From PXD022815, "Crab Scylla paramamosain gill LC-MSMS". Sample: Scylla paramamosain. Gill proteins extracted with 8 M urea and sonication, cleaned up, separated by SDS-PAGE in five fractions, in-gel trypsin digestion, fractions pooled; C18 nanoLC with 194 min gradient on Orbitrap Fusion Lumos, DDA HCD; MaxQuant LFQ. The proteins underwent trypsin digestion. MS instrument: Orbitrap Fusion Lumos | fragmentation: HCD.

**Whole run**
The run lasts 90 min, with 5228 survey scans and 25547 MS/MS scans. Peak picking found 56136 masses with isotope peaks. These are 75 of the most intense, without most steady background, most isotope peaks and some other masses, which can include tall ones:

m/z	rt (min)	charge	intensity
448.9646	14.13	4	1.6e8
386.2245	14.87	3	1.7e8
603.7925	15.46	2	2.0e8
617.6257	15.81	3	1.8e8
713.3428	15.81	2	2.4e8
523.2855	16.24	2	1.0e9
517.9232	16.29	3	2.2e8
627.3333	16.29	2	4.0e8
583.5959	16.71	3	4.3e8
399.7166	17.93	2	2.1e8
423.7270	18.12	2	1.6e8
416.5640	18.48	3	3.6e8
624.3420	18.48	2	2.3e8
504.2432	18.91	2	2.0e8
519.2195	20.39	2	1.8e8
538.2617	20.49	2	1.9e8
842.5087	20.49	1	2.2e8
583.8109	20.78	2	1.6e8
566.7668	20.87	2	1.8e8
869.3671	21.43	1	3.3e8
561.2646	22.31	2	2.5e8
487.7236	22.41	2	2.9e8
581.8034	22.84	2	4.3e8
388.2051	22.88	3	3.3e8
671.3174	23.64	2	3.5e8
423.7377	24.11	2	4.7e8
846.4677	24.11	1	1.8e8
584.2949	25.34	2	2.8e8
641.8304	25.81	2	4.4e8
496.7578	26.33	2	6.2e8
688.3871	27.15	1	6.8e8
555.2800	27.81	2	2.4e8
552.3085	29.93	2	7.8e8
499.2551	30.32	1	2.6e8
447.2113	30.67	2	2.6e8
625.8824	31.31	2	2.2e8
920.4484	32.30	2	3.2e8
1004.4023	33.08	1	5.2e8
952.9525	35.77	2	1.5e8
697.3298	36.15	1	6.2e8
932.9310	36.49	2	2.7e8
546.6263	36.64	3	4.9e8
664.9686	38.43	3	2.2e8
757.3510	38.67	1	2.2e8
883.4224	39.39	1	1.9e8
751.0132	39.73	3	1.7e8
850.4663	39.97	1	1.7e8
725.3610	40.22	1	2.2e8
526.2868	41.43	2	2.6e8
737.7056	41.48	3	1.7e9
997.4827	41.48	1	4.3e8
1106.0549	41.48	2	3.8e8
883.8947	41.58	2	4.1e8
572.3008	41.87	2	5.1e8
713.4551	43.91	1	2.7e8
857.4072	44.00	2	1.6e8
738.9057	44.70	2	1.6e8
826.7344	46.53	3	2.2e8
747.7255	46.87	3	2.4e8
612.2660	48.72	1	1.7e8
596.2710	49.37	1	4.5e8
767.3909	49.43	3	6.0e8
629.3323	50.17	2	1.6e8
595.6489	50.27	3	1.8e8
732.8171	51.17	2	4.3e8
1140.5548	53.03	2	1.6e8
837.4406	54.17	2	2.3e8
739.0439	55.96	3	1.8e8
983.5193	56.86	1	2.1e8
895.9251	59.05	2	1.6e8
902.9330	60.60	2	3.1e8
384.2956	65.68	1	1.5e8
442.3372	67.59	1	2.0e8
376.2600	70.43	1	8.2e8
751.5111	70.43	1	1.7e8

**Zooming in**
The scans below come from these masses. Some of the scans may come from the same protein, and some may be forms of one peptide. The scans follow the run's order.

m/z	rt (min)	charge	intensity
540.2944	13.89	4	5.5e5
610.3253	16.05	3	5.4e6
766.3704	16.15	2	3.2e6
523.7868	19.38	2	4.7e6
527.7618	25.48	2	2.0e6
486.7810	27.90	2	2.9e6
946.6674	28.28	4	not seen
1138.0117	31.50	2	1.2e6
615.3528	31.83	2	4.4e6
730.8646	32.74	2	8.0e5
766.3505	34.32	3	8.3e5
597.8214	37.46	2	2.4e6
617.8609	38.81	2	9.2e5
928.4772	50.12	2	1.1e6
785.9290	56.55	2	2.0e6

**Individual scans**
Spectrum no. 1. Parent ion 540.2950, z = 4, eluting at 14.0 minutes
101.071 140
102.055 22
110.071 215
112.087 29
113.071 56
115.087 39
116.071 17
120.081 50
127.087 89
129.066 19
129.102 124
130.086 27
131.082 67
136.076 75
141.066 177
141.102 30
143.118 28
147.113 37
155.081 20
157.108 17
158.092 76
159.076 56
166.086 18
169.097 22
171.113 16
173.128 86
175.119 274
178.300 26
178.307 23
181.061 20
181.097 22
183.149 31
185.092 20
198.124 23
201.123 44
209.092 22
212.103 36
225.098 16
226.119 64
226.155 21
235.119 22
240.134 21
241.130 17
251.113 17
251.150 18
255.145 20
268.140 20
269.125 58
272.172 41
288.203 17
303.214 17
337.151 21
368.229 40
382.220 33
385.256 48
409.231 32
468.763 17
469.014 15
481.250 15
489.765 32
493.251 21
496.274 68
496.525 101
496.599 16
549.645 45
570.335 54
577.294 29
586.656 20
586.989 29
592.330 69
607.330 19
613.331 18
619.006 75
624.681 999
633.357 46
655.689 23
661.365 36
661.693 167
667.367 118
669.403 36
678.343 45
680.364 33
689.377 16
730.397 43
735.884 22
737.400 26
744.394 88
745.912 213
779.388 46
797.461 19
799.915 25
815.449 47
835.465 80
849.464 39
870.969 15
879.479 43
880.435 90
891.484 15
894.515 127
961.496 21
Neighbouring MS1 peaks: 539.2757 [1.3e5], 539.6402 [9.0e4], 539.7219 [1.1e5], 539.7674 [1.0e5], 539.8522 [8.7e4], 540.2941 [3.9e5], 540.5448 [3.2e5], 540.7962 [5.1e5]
Proposed peptides:
- GTQPQRPQSQRPQVGQPIR (prob. 99%)
From: Chitin-binding type-2 domain-containing protein (O3P69_006530, A0AAW0U645)
Peak labels:
- immonium Q, 101.07
- immonium R-NH3, 112.09
- a2, 131.08
- b2-H2O, 141.07
- y1-H2O, 157.11
- y1-NH3, 158.09
- b2, 159.08
- y1, 175.12
- QP-CO internal, 198.12
- QP internal, 226.12
- b3-H2O, 269.13
- y2, 288.20
- y3-NH3, 368.23
- PQR internal, 382.22
- y3, 385.26
- y16++++, 468.76
- y16++++ iso1, 469.01
- y14+++, 549.65
- y5, 570.34
- y15+++, 592.33
- PQRPQ internal, 607.33
- y16+++, 624.68
- y11++, 633.36
- y17+++, 667.37
- y6, 669.40
- y13-NH3++, 737.40
- y13++, 745.91
- y7, 797.46
- y14-NH3++, 815.45
- y15-NH3++, 879.48
- y8, 894.52

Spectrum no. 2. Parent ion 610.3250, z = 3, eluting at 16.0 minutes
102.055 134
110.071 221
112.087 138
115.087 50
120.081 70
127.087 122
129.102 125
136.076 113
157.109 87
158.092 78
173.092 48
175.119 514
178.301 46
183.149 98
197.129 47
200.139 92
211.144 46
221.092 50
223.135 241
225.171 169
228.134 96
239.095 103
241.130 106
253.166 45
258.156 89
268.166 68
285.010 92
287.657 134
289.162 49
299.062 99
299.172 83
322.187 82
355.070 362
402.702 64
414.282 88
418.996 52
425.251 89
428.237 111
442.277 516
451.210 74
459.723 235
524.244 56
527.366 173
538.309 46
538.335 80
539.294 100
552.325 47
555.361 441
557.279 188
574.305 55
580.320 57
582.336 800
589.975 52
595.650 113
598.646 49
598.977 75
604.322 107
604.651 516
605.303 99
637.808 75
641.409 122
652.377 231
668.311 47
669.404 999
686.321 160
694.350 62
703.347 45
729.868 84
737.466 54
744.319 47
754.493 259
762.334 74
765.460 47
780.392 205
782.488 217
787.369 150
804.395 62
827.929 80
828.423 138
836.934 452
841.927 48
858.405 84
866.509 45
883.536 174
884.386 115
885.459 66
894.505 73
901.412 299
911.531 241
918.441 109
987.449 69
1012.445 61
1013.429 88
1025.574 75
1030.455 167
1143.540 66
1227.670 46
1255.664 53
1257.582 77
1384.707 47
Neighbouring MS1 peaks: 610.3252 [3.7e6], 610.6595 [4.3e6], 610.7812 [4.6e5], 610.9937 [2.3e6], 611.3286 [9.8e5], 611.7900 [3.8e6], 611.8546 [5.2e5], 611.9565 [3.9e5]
Proposed peptides:
- RLTAINLENTEENRR (prob. 99%)
From: Fructose-bisphosphate aldolase (O3P69_001657, A0AAW0UYP4)
Peak labels:
- immonium E, 102.06
- immonium R-NH3, 112.09
- b2-NH3++, 127.09
- y1-H2O, 157.11
- y1-NH3, 158.09
- TA internal, 173.09
- y1, 175.12
- IN-CO internal, 200.14
- y3++, 223.14
- IN internal, 228.13
- b2-NH3, 253.17
- y4++, 287.66
- AIN internal, 299.17
- y6++, 402.70
- a4, 414.28
- b4-NH3, 425.25
- y3-NH3, 428.24
- b4, 442.28
- y7-NH3++, 451.21
- y7++, 459.72
- y8++, 524.24
- a5, 527.37
- b5-NH3, 538.34
- b5, 555.36
- y4-NH3, 557.28
- y4, 574.31
- precursor-H2O+++, 604.32
- precursor-NH3+++, 604.65
- y10++, 637.81
- a6, 641.41
- b6-NH3, 652.38
- b6, 669.40
- y5-NH3, 686.32
- y11++, 694.35
- y5, 703.35
- y12++, 729.87
- a7, 754.49
- b7-NH3, 765.46
- y13++, 780.39
- b7, 782.49
- y6-NH3, 787.37
- y6, 804.40
- b14++, 827.93
- y14-NH3++, 828.42
- y14++, 836.93
- a8, 883.54
- b8-NH3, 894.51
- y7-NH3, 901.41
- b8, 911.53
- y7, 918.44
- b9, 1025.57
- y8-NH3, 1030.46
- y9-NH3, 1143.54
- a11, 1227.67
- b11, 1255.66
- y10-NH3, 1257.58
- b12, 1384.71

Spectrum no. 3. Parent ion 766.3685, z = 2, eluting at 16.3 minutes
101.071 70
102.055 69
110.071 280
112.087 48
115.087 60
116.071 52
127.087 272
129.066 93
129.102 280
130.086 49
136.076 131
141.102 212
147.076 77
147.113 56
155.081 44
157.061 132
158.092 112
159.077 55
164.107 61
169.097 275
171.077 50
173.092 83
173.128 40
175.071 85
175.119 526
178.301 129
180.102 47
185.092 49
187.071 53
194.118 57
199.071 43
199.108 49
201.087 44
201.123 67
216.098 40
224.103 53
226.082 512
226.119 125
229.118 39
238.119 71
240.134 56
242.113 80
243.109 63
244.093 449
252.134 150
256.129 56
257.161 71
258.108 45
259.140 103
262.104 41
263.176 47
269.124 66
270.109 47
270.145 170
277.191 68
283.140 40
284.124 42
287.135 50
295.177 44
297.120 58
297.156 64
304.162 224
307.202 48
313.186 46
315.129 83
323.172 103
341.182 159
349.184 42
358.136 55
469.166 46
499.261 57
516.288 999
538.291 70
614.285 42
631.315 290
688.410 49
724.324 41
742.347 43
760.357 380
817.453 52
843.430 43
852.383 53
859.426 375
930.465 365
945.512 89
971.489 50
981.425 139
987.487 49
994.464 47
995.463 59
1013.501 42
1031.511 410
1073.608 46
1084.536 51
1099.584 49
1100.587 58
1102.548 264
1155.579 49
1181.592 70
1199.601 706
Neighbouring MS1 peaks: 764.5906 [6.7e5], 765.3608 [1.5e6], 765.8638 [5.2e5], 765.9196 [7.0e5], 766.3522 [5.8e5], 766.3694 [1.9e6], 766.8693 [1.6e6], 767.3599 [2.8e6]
Proposed peptides:
- SSSAPATAVEDGGQVR (prob. 99%)
From: Uncharacterized protein (O3P69_004215, A0AAW0UFM1)
Peak labels:
- immonium Q, 101.07
- immonium E, 102.06
- immonium R-NH3, 112.09
- AP-CO internal, 141.10
- a2, 147.08
- AT-H2O internal, 155.08
- b2-H2O, 157.06
- y1-NH3, 158.09
- SA internal, 159.08
- AP internal, 169.10
- AT internal, 173.09
- b2, 175.07
- y1, 175.12
- VE-CO internal, 201.12
- VE internal, 229.12
- SAP-H2O internal, 238.12
- APA internal, 240.13
- GGQ internal, 243.11
- b3-H2O, 244.09
- PAT-H2O internal, 252.13
- SAP internal, 256.13
- y2-NH3, 257.16
- b3, 262.10
- PAT internal, 270.15
- b4-H2O, 315.13
- APAT internal, 341.18
- DGGQ internal, 358.14
- y5-NH3, 499.26
- y5, 516.29
- y6-NH3, 614.29
- y6, 631.32
- y7-H2O, 742.35
- y7, 760.36
- y8, 859.43
- y9, 930.47
- y10-H2O, 1013.50
- y10, 1031.51
- y11-H2O, 1084.54
- y11, 1102.55
- y12-H2O, 1181.59
- y12, 1199.60

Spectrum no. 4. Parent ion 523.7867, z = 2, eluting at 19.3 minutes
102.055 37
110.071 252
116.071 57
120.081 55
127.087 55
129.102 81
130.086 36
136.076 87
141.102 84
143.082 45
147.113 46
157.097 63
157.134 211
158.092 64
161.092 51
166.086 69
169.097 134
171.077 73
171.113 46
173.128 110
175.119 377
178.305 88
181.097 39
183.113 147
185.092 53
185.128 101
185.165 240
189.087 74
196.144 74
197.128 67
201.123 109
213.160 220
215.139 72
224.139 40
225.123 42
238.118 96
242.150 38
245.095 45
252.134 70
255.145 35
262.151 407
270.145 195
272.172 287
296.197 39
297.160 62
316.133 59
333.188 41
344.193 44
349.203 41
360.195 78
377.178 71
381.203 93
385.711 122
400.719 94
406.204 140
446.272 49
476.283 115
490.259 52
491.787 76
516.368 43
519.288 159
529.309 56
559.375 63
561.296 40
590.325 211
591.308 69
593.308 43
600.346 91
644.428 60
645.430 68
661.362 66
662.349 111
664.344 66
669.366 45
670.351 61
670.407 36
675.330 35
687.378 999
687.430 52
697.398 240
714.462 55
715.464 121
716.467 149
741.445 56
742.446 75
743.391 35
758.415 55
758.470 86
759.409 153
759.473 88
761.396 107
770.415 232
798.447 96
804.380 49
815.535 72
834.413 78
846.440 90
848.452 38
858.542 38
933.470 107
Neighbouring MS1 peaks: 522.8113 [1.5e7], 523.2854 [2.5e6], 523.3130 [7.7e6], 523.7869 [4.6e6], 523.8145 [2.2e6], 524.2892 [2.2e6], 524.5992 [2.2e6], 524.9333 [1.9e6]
Proposed peptides:
- LVM(ox)PALGSSR (prob. 99%)
From: Methanethiol oxidase (O3P69_017944, A0AAW0TJJ4)
Peak labels:
- y1-NH3, 158.09
- y1, 175.12
- a2, 185.17
- b2, 213.16
- ALG internal, 242.15
- y2, 262.15
- b3-CH4SO, 296.20
- M(ox)PA internal, 316.13
- y7++, 344.19
- b3, 360.20
- y4, 406.20
- precursor-CH4SO++, 491.79
- y5, 519.29
- y6, 590.33
- y7-H2O, 669.37
- y7-NH3, 670.35
- y7, 687.38
- y8-CH4SO, 770.42
- y8, 834.41

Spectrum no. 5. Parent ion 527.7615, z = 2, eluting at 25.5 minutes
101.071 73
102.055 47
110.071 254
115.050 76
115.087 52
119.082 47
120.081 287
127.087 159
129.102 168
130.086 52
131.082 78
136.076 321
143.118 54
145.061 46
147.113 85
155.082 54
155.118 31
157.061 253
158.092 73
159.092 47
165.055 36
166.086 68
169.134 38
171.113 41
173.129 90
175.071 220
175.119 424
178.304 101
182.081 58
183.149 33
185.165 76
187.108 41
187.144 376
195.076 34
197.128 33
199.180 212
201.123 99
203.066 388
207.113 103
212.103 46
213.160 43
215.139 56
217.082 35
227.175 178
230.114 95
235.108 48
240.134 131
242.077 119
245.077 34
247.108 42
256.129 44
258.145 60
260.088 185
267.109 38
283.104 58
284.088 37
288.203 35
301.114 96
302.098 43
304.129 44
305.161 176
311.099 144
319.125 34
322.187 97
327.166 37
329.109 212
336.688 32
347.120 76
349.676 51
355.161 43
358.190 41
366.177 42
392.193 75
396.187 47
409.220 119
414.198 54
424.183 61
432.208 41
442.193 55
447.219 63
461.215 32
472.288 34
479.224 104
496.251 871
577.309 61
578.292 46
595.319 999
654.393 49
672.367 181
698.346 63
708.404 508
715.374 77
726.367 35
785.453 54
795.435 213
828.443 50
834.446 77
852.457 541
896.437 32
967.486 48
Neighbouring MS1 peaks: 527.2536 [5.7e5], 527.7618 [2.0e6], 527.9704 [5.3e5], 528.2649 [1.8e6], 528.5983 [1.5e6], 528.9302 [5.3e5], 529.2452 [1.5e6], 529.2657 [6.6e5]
Proposed peptides:
- SDGSLVSSFR (prob. 99%)
From: Uncharacterized protein (O3P69_004215, A0AAW0UFM1)
Peak labels:
- immonium F, 120.08
- GS internal, 145.06
- y1-NH3, 158.09
- SL-CO internal, 173.13
- a2, 175.07
- y1, 175.12
- LV-CO internal, 185.17
- VS internal, 187.11
- SL internal, 201.12
- b2, 203.07
- SF-CO internal, 207.11
- LV internal, 213.16
- SF internal, 235.11
- GSL-H2O internal, 240.13
- b3-H2O, 242.08
- GSL internal, 258.15
- b3, 260.09
- y2-NH3, 305.16
- a4, 319.13
- y2, 322.19
- b4-H2O, 329.11
- b4, 347.12
- y3-NH3, 392.19
- y3, 409.22
- b5-H2O, 442.19
- y4-NH3, 479.22
- y4, 496.25
- y5-H2O, 577.31
- y5-NH3, 578.29
- y5, 595.32
- y6, 708.40
- y7, 795.44
- y8-H2O, 834.45
- y8, 852.46
- y9, 967.49

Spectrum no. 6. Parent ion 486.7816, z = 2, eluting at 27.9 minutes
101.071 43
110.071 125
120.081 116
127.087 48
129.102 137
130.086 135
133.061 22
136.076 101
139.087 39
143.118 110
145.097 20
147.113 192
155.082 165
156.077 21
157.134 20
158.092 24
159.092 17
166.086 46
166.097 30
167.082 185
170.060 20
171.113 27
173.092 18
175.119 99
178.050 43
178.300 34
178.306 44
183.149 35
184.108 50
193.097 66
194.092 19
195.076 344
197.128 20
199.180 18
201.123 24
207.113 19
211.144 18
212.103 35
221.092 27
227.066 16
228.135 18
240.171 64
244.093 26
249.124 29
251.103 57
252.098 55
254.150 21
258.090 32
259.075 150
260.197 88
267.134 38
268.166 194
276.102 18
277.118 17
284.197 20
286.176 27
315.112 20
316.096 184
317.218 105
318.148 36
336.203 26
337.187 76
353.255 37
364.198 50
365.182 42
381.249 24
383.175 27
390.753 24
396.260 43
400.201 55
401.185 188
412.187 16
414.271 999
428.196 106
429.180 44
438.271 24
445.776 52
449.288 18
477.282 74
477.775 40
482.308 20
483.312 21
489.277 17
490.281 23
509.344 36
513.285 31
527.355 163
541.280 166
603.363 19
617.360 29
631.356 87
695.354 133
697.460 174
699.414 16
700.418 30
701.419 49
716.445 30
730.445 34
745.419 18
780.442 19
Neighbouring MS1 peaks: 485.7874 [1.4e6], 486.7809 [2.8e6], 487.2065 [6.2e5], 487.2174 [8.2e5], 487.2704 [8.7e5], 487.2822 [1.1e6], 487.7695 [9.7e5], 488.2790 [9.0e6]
Proposed peptides:
- QM(ox)GIIPGIK (prob. 99%)
From: Fructose-bisphosphate aldolase (O3P69_001657, A0AAW0UYP4)
Peak labels:
- a1, 101.07
- PG-CO internal, 127.09
- y1-H2O, 129.10
- y1-NH3, 130.09
- GI-CO internal, 143.12
- y1, 147.11
- PG internal, 155.08
- GI internal, 171.11
- IP-CO internal, 183.15
- IP internal, 211.14
- b2-CH4SO, 212.10
- b2-H2O, 258.09
- b2-NH3, 259.08
- y2, 260.20
- IPG internal, 268.17
- b2, 276.10
- GII internal, 284.20
- b3-H2O, 315.11
- b3-NH3, 316.10
- y3, 317.22
- M(ox)GI internal, 318.15
- GIIP internal, 381.25
- y4-H2O, 396.26
- y4, 414.27
- b4-H2O, 428.20
- b4-NH3, 429.18
- precursor-H2O++, 477.78
- y5, 527.36
- b5-H2O, 541.28
- b7-H2O, 695.35
- y7, 697.46

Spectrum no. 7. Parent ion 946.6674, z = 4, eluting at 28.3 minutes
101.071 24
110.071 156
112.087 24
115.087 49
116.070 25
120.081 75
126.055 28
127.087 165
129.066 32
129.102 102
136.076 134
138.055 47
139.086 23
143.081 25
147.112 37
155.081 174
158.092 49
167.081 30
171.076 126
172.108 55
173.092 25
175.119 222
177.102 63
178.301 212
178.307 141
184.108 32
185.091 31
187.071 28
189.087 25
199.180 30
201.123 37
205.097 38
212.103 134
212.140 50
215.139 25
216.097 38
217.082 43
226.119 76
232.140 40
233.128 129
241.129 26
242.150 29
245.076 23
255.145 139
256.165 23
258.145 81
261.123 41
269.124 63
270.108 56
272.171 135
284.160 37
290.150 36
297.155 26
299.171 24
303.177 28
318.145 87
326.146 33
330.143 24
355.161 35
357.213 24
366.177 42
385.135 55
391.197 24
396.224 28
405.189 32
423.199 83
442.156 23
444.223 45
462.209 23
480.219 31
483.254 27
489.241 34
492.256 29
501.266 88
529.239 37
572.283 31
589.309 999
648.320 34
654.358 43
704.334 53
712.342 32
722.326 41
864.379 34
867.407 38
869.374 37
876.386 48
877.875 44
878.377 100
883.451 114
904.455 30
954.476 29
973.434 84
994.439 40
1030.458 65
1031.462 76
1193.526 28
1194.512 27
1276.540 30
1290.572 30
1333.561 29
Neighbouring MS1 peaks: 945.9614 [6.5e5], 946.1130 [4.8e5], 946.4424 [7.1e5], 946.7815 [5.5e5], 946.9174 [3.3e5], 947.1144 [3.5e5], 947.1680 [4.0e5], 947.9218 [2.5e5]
Proposed peptides:
- TDNTNVDHSGPHGPGGPGGPYGPGGPGGPYGPGDDPGYPR (prob. 90%)
From: Uncharacterized protein (O3P69_004215, A0AAW0UFM1)
Peak labels:
- immonium H, 110.07
- immonium R-NH3, 112.09
- immonium Y, 136.08
- y1-NH3, 158.09
- y1, 175.12
- a2, 189.09
- GPG internal, 212.10
- b2, 217.08
- y2-NH3, 255.15
- GPGG internal, 269.12
- PGD internal, 270.11
- y2, 272.17
- GPY internal, 318.15
- NTN internal, 330.14
- PGGPG internal, 366.18
- PGDD internal, 385.14
- PGGPGG internal, 423.20
- y4, 492.26
- PGGPYG internal, 529.24
- y5-NH3, 572.28
- y5, 589.31
- y6, 704.33
- b29+++, 864.38
- y8, 876.39
- b19++, 877.88
- y9, 973.43
- y10, 1030.46
- y10 iso1, 1031.46
- y11, 1193.53
- y12, 1290.57

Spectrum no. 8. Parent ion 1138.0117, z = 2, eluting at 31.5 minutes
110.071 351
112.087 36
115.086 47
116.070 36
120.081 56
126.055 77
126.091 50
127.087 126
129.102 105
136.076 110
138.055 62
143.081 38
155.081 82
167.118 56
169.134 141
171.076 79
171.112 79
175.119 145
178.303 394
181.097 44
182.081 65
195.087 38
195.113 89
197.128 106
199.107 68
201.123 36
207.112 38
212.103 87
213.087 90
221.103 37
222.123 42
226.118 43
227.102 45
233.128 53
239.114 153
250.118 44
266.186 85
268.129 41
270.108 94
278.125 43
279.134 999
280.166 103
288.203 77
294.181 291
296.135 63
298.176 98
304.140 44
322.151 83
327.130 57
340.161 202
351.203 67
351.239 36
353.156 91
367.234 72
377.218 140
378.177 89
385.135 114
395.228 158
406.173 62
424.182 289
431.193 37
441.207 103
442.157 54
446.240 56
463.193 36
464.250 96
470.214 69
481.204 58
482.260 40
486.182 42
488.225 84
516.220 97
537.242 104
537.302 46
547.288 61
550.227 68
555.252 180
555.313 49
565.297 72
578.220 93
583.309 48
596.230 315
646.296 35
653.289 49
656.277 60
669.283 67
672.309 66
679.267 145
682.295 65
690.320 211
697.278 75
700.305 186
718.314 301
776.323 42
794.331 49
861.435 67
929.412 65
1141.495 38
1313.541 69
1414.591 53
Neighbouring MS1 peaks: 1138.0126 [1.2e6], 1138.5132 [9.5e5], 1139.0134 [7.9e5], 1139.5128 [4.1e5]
Proposed peptides:
- TTHTGGYPGGPDGDTPPVTSTPY (prob. 90%)
From: Uncharacterized protein (O3P69_004215, A0AAW0UFM1)
Peak labels:
- immonium H, 110.07
- immonium Y, 136.08
- y1, 182.08
- PGG internal, 212.10
- GPD internal, 270.11
- HTG-H2O internal, 278.13
- y2, 279.13
- PVT-H2O internal, 280.17
- PPV internal, 294.18
- HTG internal, 296.14
- PVT internal, 298.18
- b3-H2O, 322.15
- GGPD internal, 327.13
- b3, 340.16
- HTGG internal, 353.16
- PDGD internal, 385.14
- TPPV internal, 395.23
- PGGPD internal, 424.18
- b4, 441.21
- PGGPDG internal, 481.20
- PPVTS internal, 482.26
- PDGDT internal, 486.18
- b6-H2O, 537.24
- b6, 555.25
- PPVTST internal, 583.31
- a7, 690.32
- b7-H2O, 700.31
- b7, 718.31
- y8, 861.44
- b10, 929.41
- b12, 1141.50
- b14, 1313.54
- b15, 1414.59

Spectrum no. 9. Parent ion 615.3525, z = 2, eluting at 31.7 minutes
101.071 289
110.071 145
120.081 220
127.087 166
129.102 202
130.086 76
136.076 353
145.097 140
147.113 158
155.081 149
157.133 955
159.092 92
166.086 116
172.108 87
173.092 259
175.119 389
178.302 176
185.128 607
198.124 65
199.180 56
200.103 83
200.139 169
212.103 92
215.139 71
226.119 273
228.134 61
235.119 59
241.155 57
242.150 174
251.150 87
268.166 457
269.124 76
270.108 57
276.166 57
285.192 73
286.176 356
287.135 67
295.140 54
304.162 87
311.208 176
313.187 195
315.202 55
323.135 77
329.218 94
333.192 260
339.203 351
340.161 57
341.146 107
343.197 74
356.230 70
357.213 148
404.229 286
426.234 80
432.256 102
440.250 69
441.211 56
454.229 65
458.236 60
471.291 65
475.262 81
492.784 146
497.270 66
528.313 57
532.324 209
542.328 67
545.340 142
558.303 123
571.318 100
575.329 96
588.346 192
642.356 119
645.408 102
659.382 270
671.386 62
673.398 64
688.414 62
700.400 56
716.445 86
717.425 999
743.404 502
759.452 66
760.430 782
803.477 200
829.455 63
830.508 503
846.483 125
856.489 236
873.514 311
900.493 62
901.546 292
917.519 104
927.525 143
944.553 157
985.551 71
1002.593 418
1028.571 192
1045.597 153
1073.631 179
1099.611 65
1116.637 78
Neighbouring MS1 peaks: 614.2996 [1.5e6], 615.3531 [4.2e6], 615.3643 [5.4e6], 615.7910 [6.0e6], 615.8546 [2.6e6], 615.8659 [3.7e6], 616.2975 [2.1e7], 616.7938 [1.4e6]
Proposed peptides:
- ALQASAIK(carb)AWK (prob. 90%)
From: Fructose-bisphosphate aldolase (O3P69_001657, A0AAW0UYP4)
Peak labels:
- immonium Q, 101.07
- y1-H2O, 129.10
- y1-NH3, 130.09
- y1, 147.11
- a2, 157.13
- immonium W, 159.09
- b2, 185.13
- QAS-H2O internal, 269.12
- a3, 285.19
- QAS internal, 287.14
- b3, 313.19
- y2, 333.19
- ASAI internal, 343.20
- AIK(carb) internal, 356.23
- y3, 404.23
- b5-NH3, 454.23
- y4-NH3, 558.30
- y10-NH3++, 571.32
- y4, 575.33
- y5-NH3, 671.39
- y5, 688.41
- y6, 759.45
- y7-NH3, 829.46
- y7, 846.48
- y8-NH3, 900.49
- y8, 917.52

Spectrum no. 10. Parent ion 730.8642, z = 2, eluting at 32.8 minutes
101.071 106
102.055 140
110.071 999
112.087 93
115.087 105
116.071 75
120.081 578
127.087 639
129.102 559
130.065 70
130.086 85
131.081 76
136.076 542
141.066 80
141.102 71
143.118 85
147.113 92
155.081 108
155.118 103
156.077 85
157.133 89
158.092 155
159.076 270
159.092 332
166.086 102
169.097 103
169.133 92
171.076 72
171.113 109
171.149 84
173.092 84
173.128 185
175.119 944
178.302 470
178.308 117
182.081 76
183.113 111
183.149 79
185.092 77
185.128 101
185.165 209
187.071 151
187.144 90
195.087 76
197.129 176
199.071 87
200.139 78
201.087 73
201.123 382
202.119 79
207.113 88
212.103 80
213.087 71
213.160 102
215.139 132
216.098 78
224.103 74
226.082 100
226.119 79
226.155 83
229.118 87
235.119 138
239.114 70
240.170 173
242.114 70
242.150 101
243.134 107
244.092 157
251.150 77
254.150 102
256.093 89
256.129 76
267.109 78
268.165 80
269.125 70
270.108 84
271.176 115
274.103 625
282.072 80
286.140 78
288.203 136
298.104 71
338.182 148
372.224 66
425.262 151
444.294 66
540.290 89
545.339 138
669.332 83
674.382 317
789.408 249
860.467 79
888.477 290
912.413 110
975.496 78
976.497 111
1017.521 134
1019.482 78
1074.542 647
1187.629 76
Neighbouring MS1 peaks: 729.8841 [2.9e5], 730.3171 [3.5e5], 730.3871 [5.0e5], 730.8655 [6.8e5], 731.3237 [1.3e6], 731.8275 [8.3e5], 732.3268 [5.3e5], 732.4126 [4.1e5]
Proposed peptides:
- TGDIGEVDETGVLR (prob. 99%)
From: long-chain-fatty-acid--CoA ligase (O3P69_007603, A0AAW0UXL0)
Peak labels:
- immonium E, 102.06
- immonium R-NH3, 112.09
- a2, 131.08
- b2-H2O, 141.07
- y1-NH3, 158.09
- b2, 159.08
- y1, 175.12
- b3-H2O, 256.09
- y2-NH3, 271.18
- b3, 274.10
- GDI internal, 286.14
- y2, 288.20
- y4, 444.29
- y5, 545.34
- y6, 674.38
- y7, 789.41
- y8, 888.48
- y9, 1017.52
- y10, 1074.54
- y11, 1187.63

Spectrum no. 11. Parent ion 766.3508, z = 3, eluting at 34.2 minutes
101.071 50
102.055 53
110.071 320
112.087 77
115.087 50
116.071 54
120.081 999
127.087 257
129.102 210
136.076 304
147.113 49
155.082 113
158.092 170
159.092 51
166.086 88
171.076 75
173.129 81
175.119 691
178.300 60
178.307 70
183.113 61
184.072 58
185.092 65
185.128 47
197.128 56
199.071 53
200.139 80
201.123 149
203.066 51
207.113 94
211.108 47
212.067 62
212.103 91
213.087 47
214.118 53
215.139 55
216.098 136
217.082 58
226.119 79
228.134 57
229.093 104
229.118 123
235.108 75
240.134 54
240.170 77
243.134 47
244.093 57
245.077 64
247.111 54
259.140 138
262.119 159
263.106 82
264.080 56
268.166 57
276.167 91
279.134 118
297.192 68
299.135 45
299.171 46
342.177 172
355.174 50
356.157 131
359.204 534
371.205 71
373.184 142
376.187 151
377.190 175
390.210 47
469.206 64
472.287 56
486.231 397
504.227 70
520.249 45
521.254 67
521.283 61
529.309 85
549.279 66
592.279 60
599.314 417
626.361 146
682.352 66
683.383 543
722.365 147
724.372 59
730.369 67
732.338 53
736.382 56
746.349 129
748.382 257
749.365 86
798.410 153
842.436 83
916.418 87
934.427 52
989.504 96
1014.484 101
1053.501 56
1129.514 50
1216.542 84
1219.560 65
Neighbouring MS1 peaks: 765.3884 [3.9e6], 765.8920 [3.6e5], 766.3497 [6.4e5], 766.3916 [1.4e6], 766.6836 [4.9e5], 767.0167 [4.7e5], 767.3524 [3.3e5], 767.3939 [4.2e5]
Proposed peptides:
- RVDDLM(ox)TSFSDSEDGPGLPSR (prob. 99%)
From: Uncharacterized protein (O3P69_004215, A0AAW0UFM1)
Peak labels:
- immonium E, 102.06
- immonium R-NH3, 112.09
- b2-NH3++, 120.08
- GP-CO internal, 127.09
- GP internal, 155.08
- y1-NH3, 158.09
- y1, 175.12
- PS internal, 185.09
- SE-H2O internal, 199.07
- DL-CO internal, 201.12
- SD internal, 203.07
- GPG internal, 212.10
- SE internal, 217.08
- y4-NH3++, 228.13
- DL internal, 229.12
- b4-NH3++, 235.11
- ED internal, 245.08
- PGL internal, 268.17
- y3-NH3, 342.18
- y3, 359.20
- b3, 371.21
- b4-NH3, 469.21
- y4, 472.29
- b4, 486.23
- y5, 529.31
- b5, 599.31
- y6, 626.36
- b6-CH4SO, 682.35
- y7, 683.38
- b6, 746.35
- y8, 798.41
- b8-H2O, 916.42
- b8, 934.43
- y10, 1014.48
- y11, 1129.51
- y12, 1216.54
- b11-CH4SO, 1219.56

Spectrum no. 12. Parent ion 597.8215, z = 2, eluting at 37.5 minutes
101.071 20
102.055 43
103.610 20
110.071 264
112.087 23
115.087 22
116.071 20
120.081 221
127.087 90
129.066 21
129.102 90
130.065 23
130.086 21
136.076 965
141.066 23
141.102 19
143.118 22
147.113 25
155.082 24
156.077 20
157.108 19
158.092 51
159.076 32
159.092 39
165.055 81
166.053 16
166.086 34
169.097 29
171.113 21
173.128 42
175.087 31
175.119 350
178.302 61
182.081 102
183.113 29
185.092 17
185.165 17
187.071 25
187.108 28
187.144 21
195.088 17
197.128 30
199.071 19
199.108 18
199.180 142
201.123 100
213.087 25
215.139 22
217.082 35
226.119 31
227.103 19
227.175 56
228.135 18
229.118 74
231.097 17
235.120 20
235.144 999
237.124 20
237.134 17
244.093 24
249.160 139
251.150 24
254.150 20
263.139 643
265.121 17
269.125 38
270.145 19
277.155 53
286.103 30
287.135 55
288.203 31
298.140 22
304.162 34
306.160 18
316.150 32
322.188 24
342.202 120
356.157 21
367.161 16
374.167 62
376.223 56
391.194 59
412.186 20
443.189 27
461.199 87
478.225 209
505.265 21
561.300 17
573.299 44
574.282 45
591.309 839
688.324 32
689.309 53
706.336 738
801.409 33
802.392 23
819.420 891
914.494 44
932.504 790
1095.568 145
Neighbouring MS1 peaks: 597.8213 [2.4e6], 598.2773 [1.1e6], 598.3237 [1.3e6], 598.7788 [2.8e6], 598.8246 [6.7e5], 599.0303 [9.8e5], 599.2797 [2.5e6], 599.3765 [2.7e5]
Proposed peptides:
- VYIIDISSER (prob. 99%)
From: Methanethiol oxidase (O3P69_017944, A0AAW0TJJ4)
Peak labels:
- immonium E, 102.06
- immonium R-NH3, 112.09
- immonium Y, 136.08
- y1-H2O, 157.11
- y1-NH3, 158.09
- IS-CO internal, 173.13
- y1, 175.12
- IS-H2O internal, 183.11
- SE-H2O internal, 199.07
- II-CO internal, 199.18
- IS internal, 201.12
- SE internal, 217.08
- II internal, 227.18
- ID internal, 229.12
- a2, 235.14
- YI-CO internal, 249.16
- b2, 263.14
- YI internal, 277.16
- y2-NH3, 287.14
- DIS-H2O internal, 298.14
- y2, 304.16
- DIS internal, 316.15
- IID internal, 342.20
- y3-NH3, 374.17
- b3, 376.22
- y3, 391.19
- y4-NH3, 461.20
- y4, 478.23
- YIID internal, 505.27
- y5-H2O, 573.30
- y5-NH3, 574.28
- y5, 591.31
- y6-H2O, 688.32
- y6-NH3, 689.31
- y6, 706.34
- y7-H2O, 801.41
- y7-NH3, 802.39
- y7, 819.42
- y8-H2O, 914.49
- y8, 932.50
- y9, 1095.57

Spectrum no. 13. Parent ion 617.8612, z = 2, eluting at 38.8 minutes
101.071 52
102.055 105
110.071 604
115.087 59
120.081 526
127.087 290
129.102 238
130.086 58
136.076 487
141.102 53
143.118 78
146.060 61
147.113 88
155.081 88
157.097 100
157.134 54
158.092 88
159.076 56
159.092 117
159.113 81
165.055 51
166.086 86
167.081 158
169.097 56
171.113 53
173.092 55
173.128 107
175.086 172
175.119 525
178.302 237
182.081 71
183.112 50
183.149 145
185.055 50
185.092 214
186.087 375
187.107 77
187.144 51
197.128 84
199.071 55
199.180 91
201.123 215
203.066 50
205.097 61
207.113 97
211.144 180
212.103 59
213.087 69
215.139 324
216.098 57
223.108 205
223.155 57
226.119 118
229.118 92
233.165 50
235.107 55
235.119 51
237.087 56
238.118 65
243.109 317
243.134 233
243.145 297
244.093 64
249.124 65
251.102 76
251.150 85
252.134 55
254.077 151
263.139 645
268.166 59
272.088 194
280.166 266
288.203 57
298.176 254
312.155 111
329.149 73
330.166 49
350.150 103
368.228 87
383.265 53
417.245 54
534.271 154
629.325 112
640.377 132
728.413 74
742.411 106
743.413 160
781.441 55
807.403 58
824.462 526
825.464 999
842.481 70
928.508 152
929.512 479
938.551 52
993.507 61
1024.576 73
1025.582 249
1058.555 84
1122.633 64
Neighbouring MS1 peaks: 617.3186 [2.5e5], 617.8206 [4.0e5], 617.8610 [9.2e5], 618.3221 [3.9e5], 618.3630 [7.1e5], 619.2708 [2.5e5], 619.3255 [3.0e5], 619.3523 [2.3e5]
Proposed peptides:
- LPSLPSPGTPLR (prob. 99%)
From: Chitin-binding type-2 domain-containing protein (O3P69_006530, A0AAW0U645)
Peak labels:
- y1-NH3, 158.09
- y1, 175.12
- a2, 183.15
- b2, 211.14
- b3-H2O, 280.17
- y2, 288.20
- b3, 298.18
- y3-NH3, 368.23
- y6, 640.38
- y8, 824.46
- b10-H2O, 929.51
- y10, 1024.58

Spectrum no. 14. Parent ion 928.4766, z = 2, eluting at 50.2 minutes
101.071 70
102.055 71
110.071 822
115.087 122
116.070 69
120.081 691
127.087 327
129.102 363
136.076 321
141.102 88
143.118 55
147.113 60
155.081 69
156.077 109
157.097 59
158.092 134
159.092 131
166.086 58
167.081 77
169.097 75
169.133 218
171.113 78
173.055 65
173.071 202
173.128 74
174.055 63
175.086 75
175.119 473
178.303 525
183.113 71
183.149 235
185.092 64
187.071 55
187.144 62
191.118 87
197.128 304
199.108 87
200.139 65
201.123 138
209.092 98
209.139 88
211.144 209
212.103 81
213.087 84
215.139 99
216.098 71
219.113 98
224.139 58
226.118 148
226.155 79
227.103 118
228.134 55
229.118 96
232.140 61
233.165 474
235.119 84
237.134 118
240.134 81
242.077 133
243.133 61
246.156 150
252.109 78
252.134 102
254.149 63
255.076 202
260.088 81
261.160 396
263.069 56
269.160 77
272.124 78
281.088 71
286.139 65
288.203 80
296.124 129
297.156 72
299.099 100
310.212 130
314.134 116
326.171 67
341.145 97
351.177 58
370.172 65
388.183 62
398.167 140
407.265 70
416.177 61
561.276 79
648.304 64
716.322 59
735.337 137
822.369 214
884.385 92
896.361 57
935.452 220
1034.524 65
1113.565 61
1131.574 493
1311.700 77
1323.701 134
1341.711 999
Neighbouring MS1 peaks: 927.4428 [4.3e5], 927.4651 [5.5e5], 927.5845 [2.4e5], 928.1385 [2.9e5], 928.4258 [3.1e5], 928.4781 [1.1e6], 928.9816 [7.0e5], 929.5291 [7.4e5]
Proposed peptides:
- DGSVGVPLPVLSSSGGSAGGR (prob. 99%)
From: Chitin-binding type-2 domain-containing protein (O3P69_006530, A0AAW0U645)
Peak labels:
- y1-NH3, 158.09
- b2, 173.06
- y1, 175.12
- GSA internal, 216.10
- y2, 232.14
- b3-H2O, 242.08
- GVP internal, 254.15
- b3, 260.09
- VPL internal, 310.21
- b4-H2O, 341.15
- a5, 388.18
- b5-H2O, 398.17
- VPLP internal, 407.27
- b5, 416.18
- y7, 561.28
- y8, 648.30
- y9, 735.34
- y10, 822.37
- y11, 935.45
- y12, 1034.52
- y13-H2O, 1113.57
- y13, 1131.57
- y15-H2O, 1323.70
- y15, 1341.71

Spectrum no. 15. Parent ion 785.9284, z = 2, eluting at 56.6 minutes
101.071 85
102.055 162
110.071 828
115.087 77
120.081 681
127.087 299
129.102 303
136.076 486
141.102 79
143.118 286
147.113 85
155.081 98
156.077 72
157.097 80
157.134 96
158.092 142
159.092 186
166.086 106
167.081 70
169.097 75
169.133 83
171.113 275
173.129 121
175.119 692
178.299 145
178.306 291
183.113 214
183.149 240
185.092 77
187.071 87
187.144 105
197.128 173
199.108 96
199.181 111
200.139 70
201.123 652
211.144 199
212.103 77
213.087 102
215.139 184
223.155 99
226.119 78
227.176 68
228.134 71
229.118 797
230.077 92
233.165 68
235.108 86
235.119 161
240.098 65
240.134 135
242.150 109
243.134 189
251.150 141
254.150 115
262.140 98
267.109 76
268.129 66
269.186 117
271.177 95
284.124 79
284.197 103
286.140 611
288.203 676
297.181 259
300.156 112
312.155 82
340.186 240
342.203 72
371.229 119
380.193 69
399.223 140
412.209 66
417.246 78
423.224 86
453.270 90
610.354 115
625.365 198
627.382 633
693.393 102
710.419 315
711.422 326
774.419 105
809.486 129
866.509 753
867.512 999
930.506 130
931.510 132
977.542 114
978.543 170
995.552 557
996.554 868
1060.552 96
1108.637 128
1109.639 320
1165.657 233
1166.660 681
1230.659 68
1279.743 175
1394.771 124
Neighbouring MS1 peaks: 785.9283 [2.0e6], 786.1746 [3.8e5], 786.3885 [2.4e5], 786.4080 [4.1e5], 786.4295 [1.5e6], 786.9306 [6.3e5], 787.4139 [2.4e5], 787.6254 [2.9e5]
Proposed peptides:
- IDLGLEGVM(ox)PLEIR (prob. 99%)
From: Methanethiol oxidase (O3P69_017944, A0AAW0TJJ4)
Peak labels:
- immonium E, 102.06
- y1-NH3, 158.09
- y1, 175.12
- a2, 201.12
- b2, 229.12
- y2-NH3, 271.18
- LGL internal, 284.20
- DLG internal, 286.14
- y2, 288.20
- GLE internal, 300.16
- PLE internal, 340.19
- b3, 342.20
- a4, 371.23
- b4, 399.22
- y3, 417.25
- PLEI internal, 453.27
- y5-NH3, 610.35
- y5, 627.38
- y6-CH4SO, 710.42
- y6, 774.42
- y7-CH4SO, 809.49
- y8-CH4SO, 866.51
- y8, 930.51
- y8 iso1, 931.51
- y9-CH4SO, 995.55
- y10-CH4SO, 1108.64
- y11-CH4SO, 1165.66

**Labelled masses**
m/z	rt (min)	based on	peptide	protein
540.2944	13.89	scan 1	GTQPQRPQSQRPQVGQPIR	Chitin-binding type-2 domain-containing protein (A0AAW0U645)
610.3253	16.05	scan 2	RLTAINLENTEENRR	Fructose-bisphosphate aldolase (A0AAW0UYP4)
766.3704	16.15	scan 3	SSSAPATAVEDGGQVR	Uncharacterized protein (A0AAW0UFM1)
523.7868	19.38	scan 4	LVM(ox)PALGSSR	Methanethiol oxidase (A0AAW0TJJ4)
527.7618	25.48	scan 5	SDGSLVSSFR	Uncharacterized protein (A0AAW0UFM1)
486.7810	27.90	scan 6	QM(ox)GIIPGIK	Fructose-bisphosphate aldolase (A0AAW0UYP4)
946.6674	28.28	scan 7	TDNTNVDHSGPHGPGGPGGPYGPGGPGGPYGPGDDPGYPR	Uncharacterized protein (A0AAW0UFM1)
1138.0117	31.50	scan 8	TTHTGGYPGGPDGDTPPVTSTPY	Uncharacterized protein (A0AAW0UFM1)
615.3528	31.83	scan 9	ALQASAIK(carb)AWK	Fructose-bisphosphate aldolase (A0AAW0UYP4)
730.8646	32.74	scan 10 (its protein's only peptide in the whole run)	TGDIGEVDETGVLR	long-chain-fatty-acid--CoA ligase (A0AAW0UXL0) (rests on one peptide)
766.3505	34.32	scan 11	RVDDLM(ox)TSFSDSEDGPGLPSR	Uncharacterized protein (A0AAW0UFM1)
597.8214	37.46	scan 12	VYIIDISSER	Methanethiol oxidase (A0AAW0TJJ4)
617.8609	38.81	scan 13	LPSLPSPGTPLR	Chitin-binding type-2 domain-containing protein (A0AAW0U645)
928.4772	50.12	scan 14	DGSVGVPLPVLSSSGGSAGGR	Chitin-binding type-2 domain-containing protein (A0AAW0U645)
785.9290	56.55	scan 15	IDLGLEGVM(ox)PLEIR	Methanethiol oxidase (A0AAW0TJJ4)

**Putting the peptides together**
- Scans 1, 13 and 14: 3 peptides of Chitin-binding type-2 domain-containing protein (O3P69_006530, A0AAW0U645). These scans cover residues 548-566, 587-607 and 673-684 of its 852 residues.
- Scans 2, 6 and 9: 3 peptides of Fructose-bisphosphate aldolase (O3P69_001657, A0AAW0UYP4). These scans cover residues 43-57, 100-108 and 306-316 of its 363 residues.
- Scans 3, 5, 7, 8 and 11: 5 peptides of Uncharacterized protein (O3P69_004215, A0AAW0UFM1). These scans cover residues 20-29, 46-61, 588-627, 670-692 and 757-777 of its 894 residues.
- Scans 4, 12 and 15: 3 peptides of Methanethiol oxidase (O3P69_017944, A0AAW0TJJ4). These scans cover residues 92-111 and 236-249 of its 486 residues.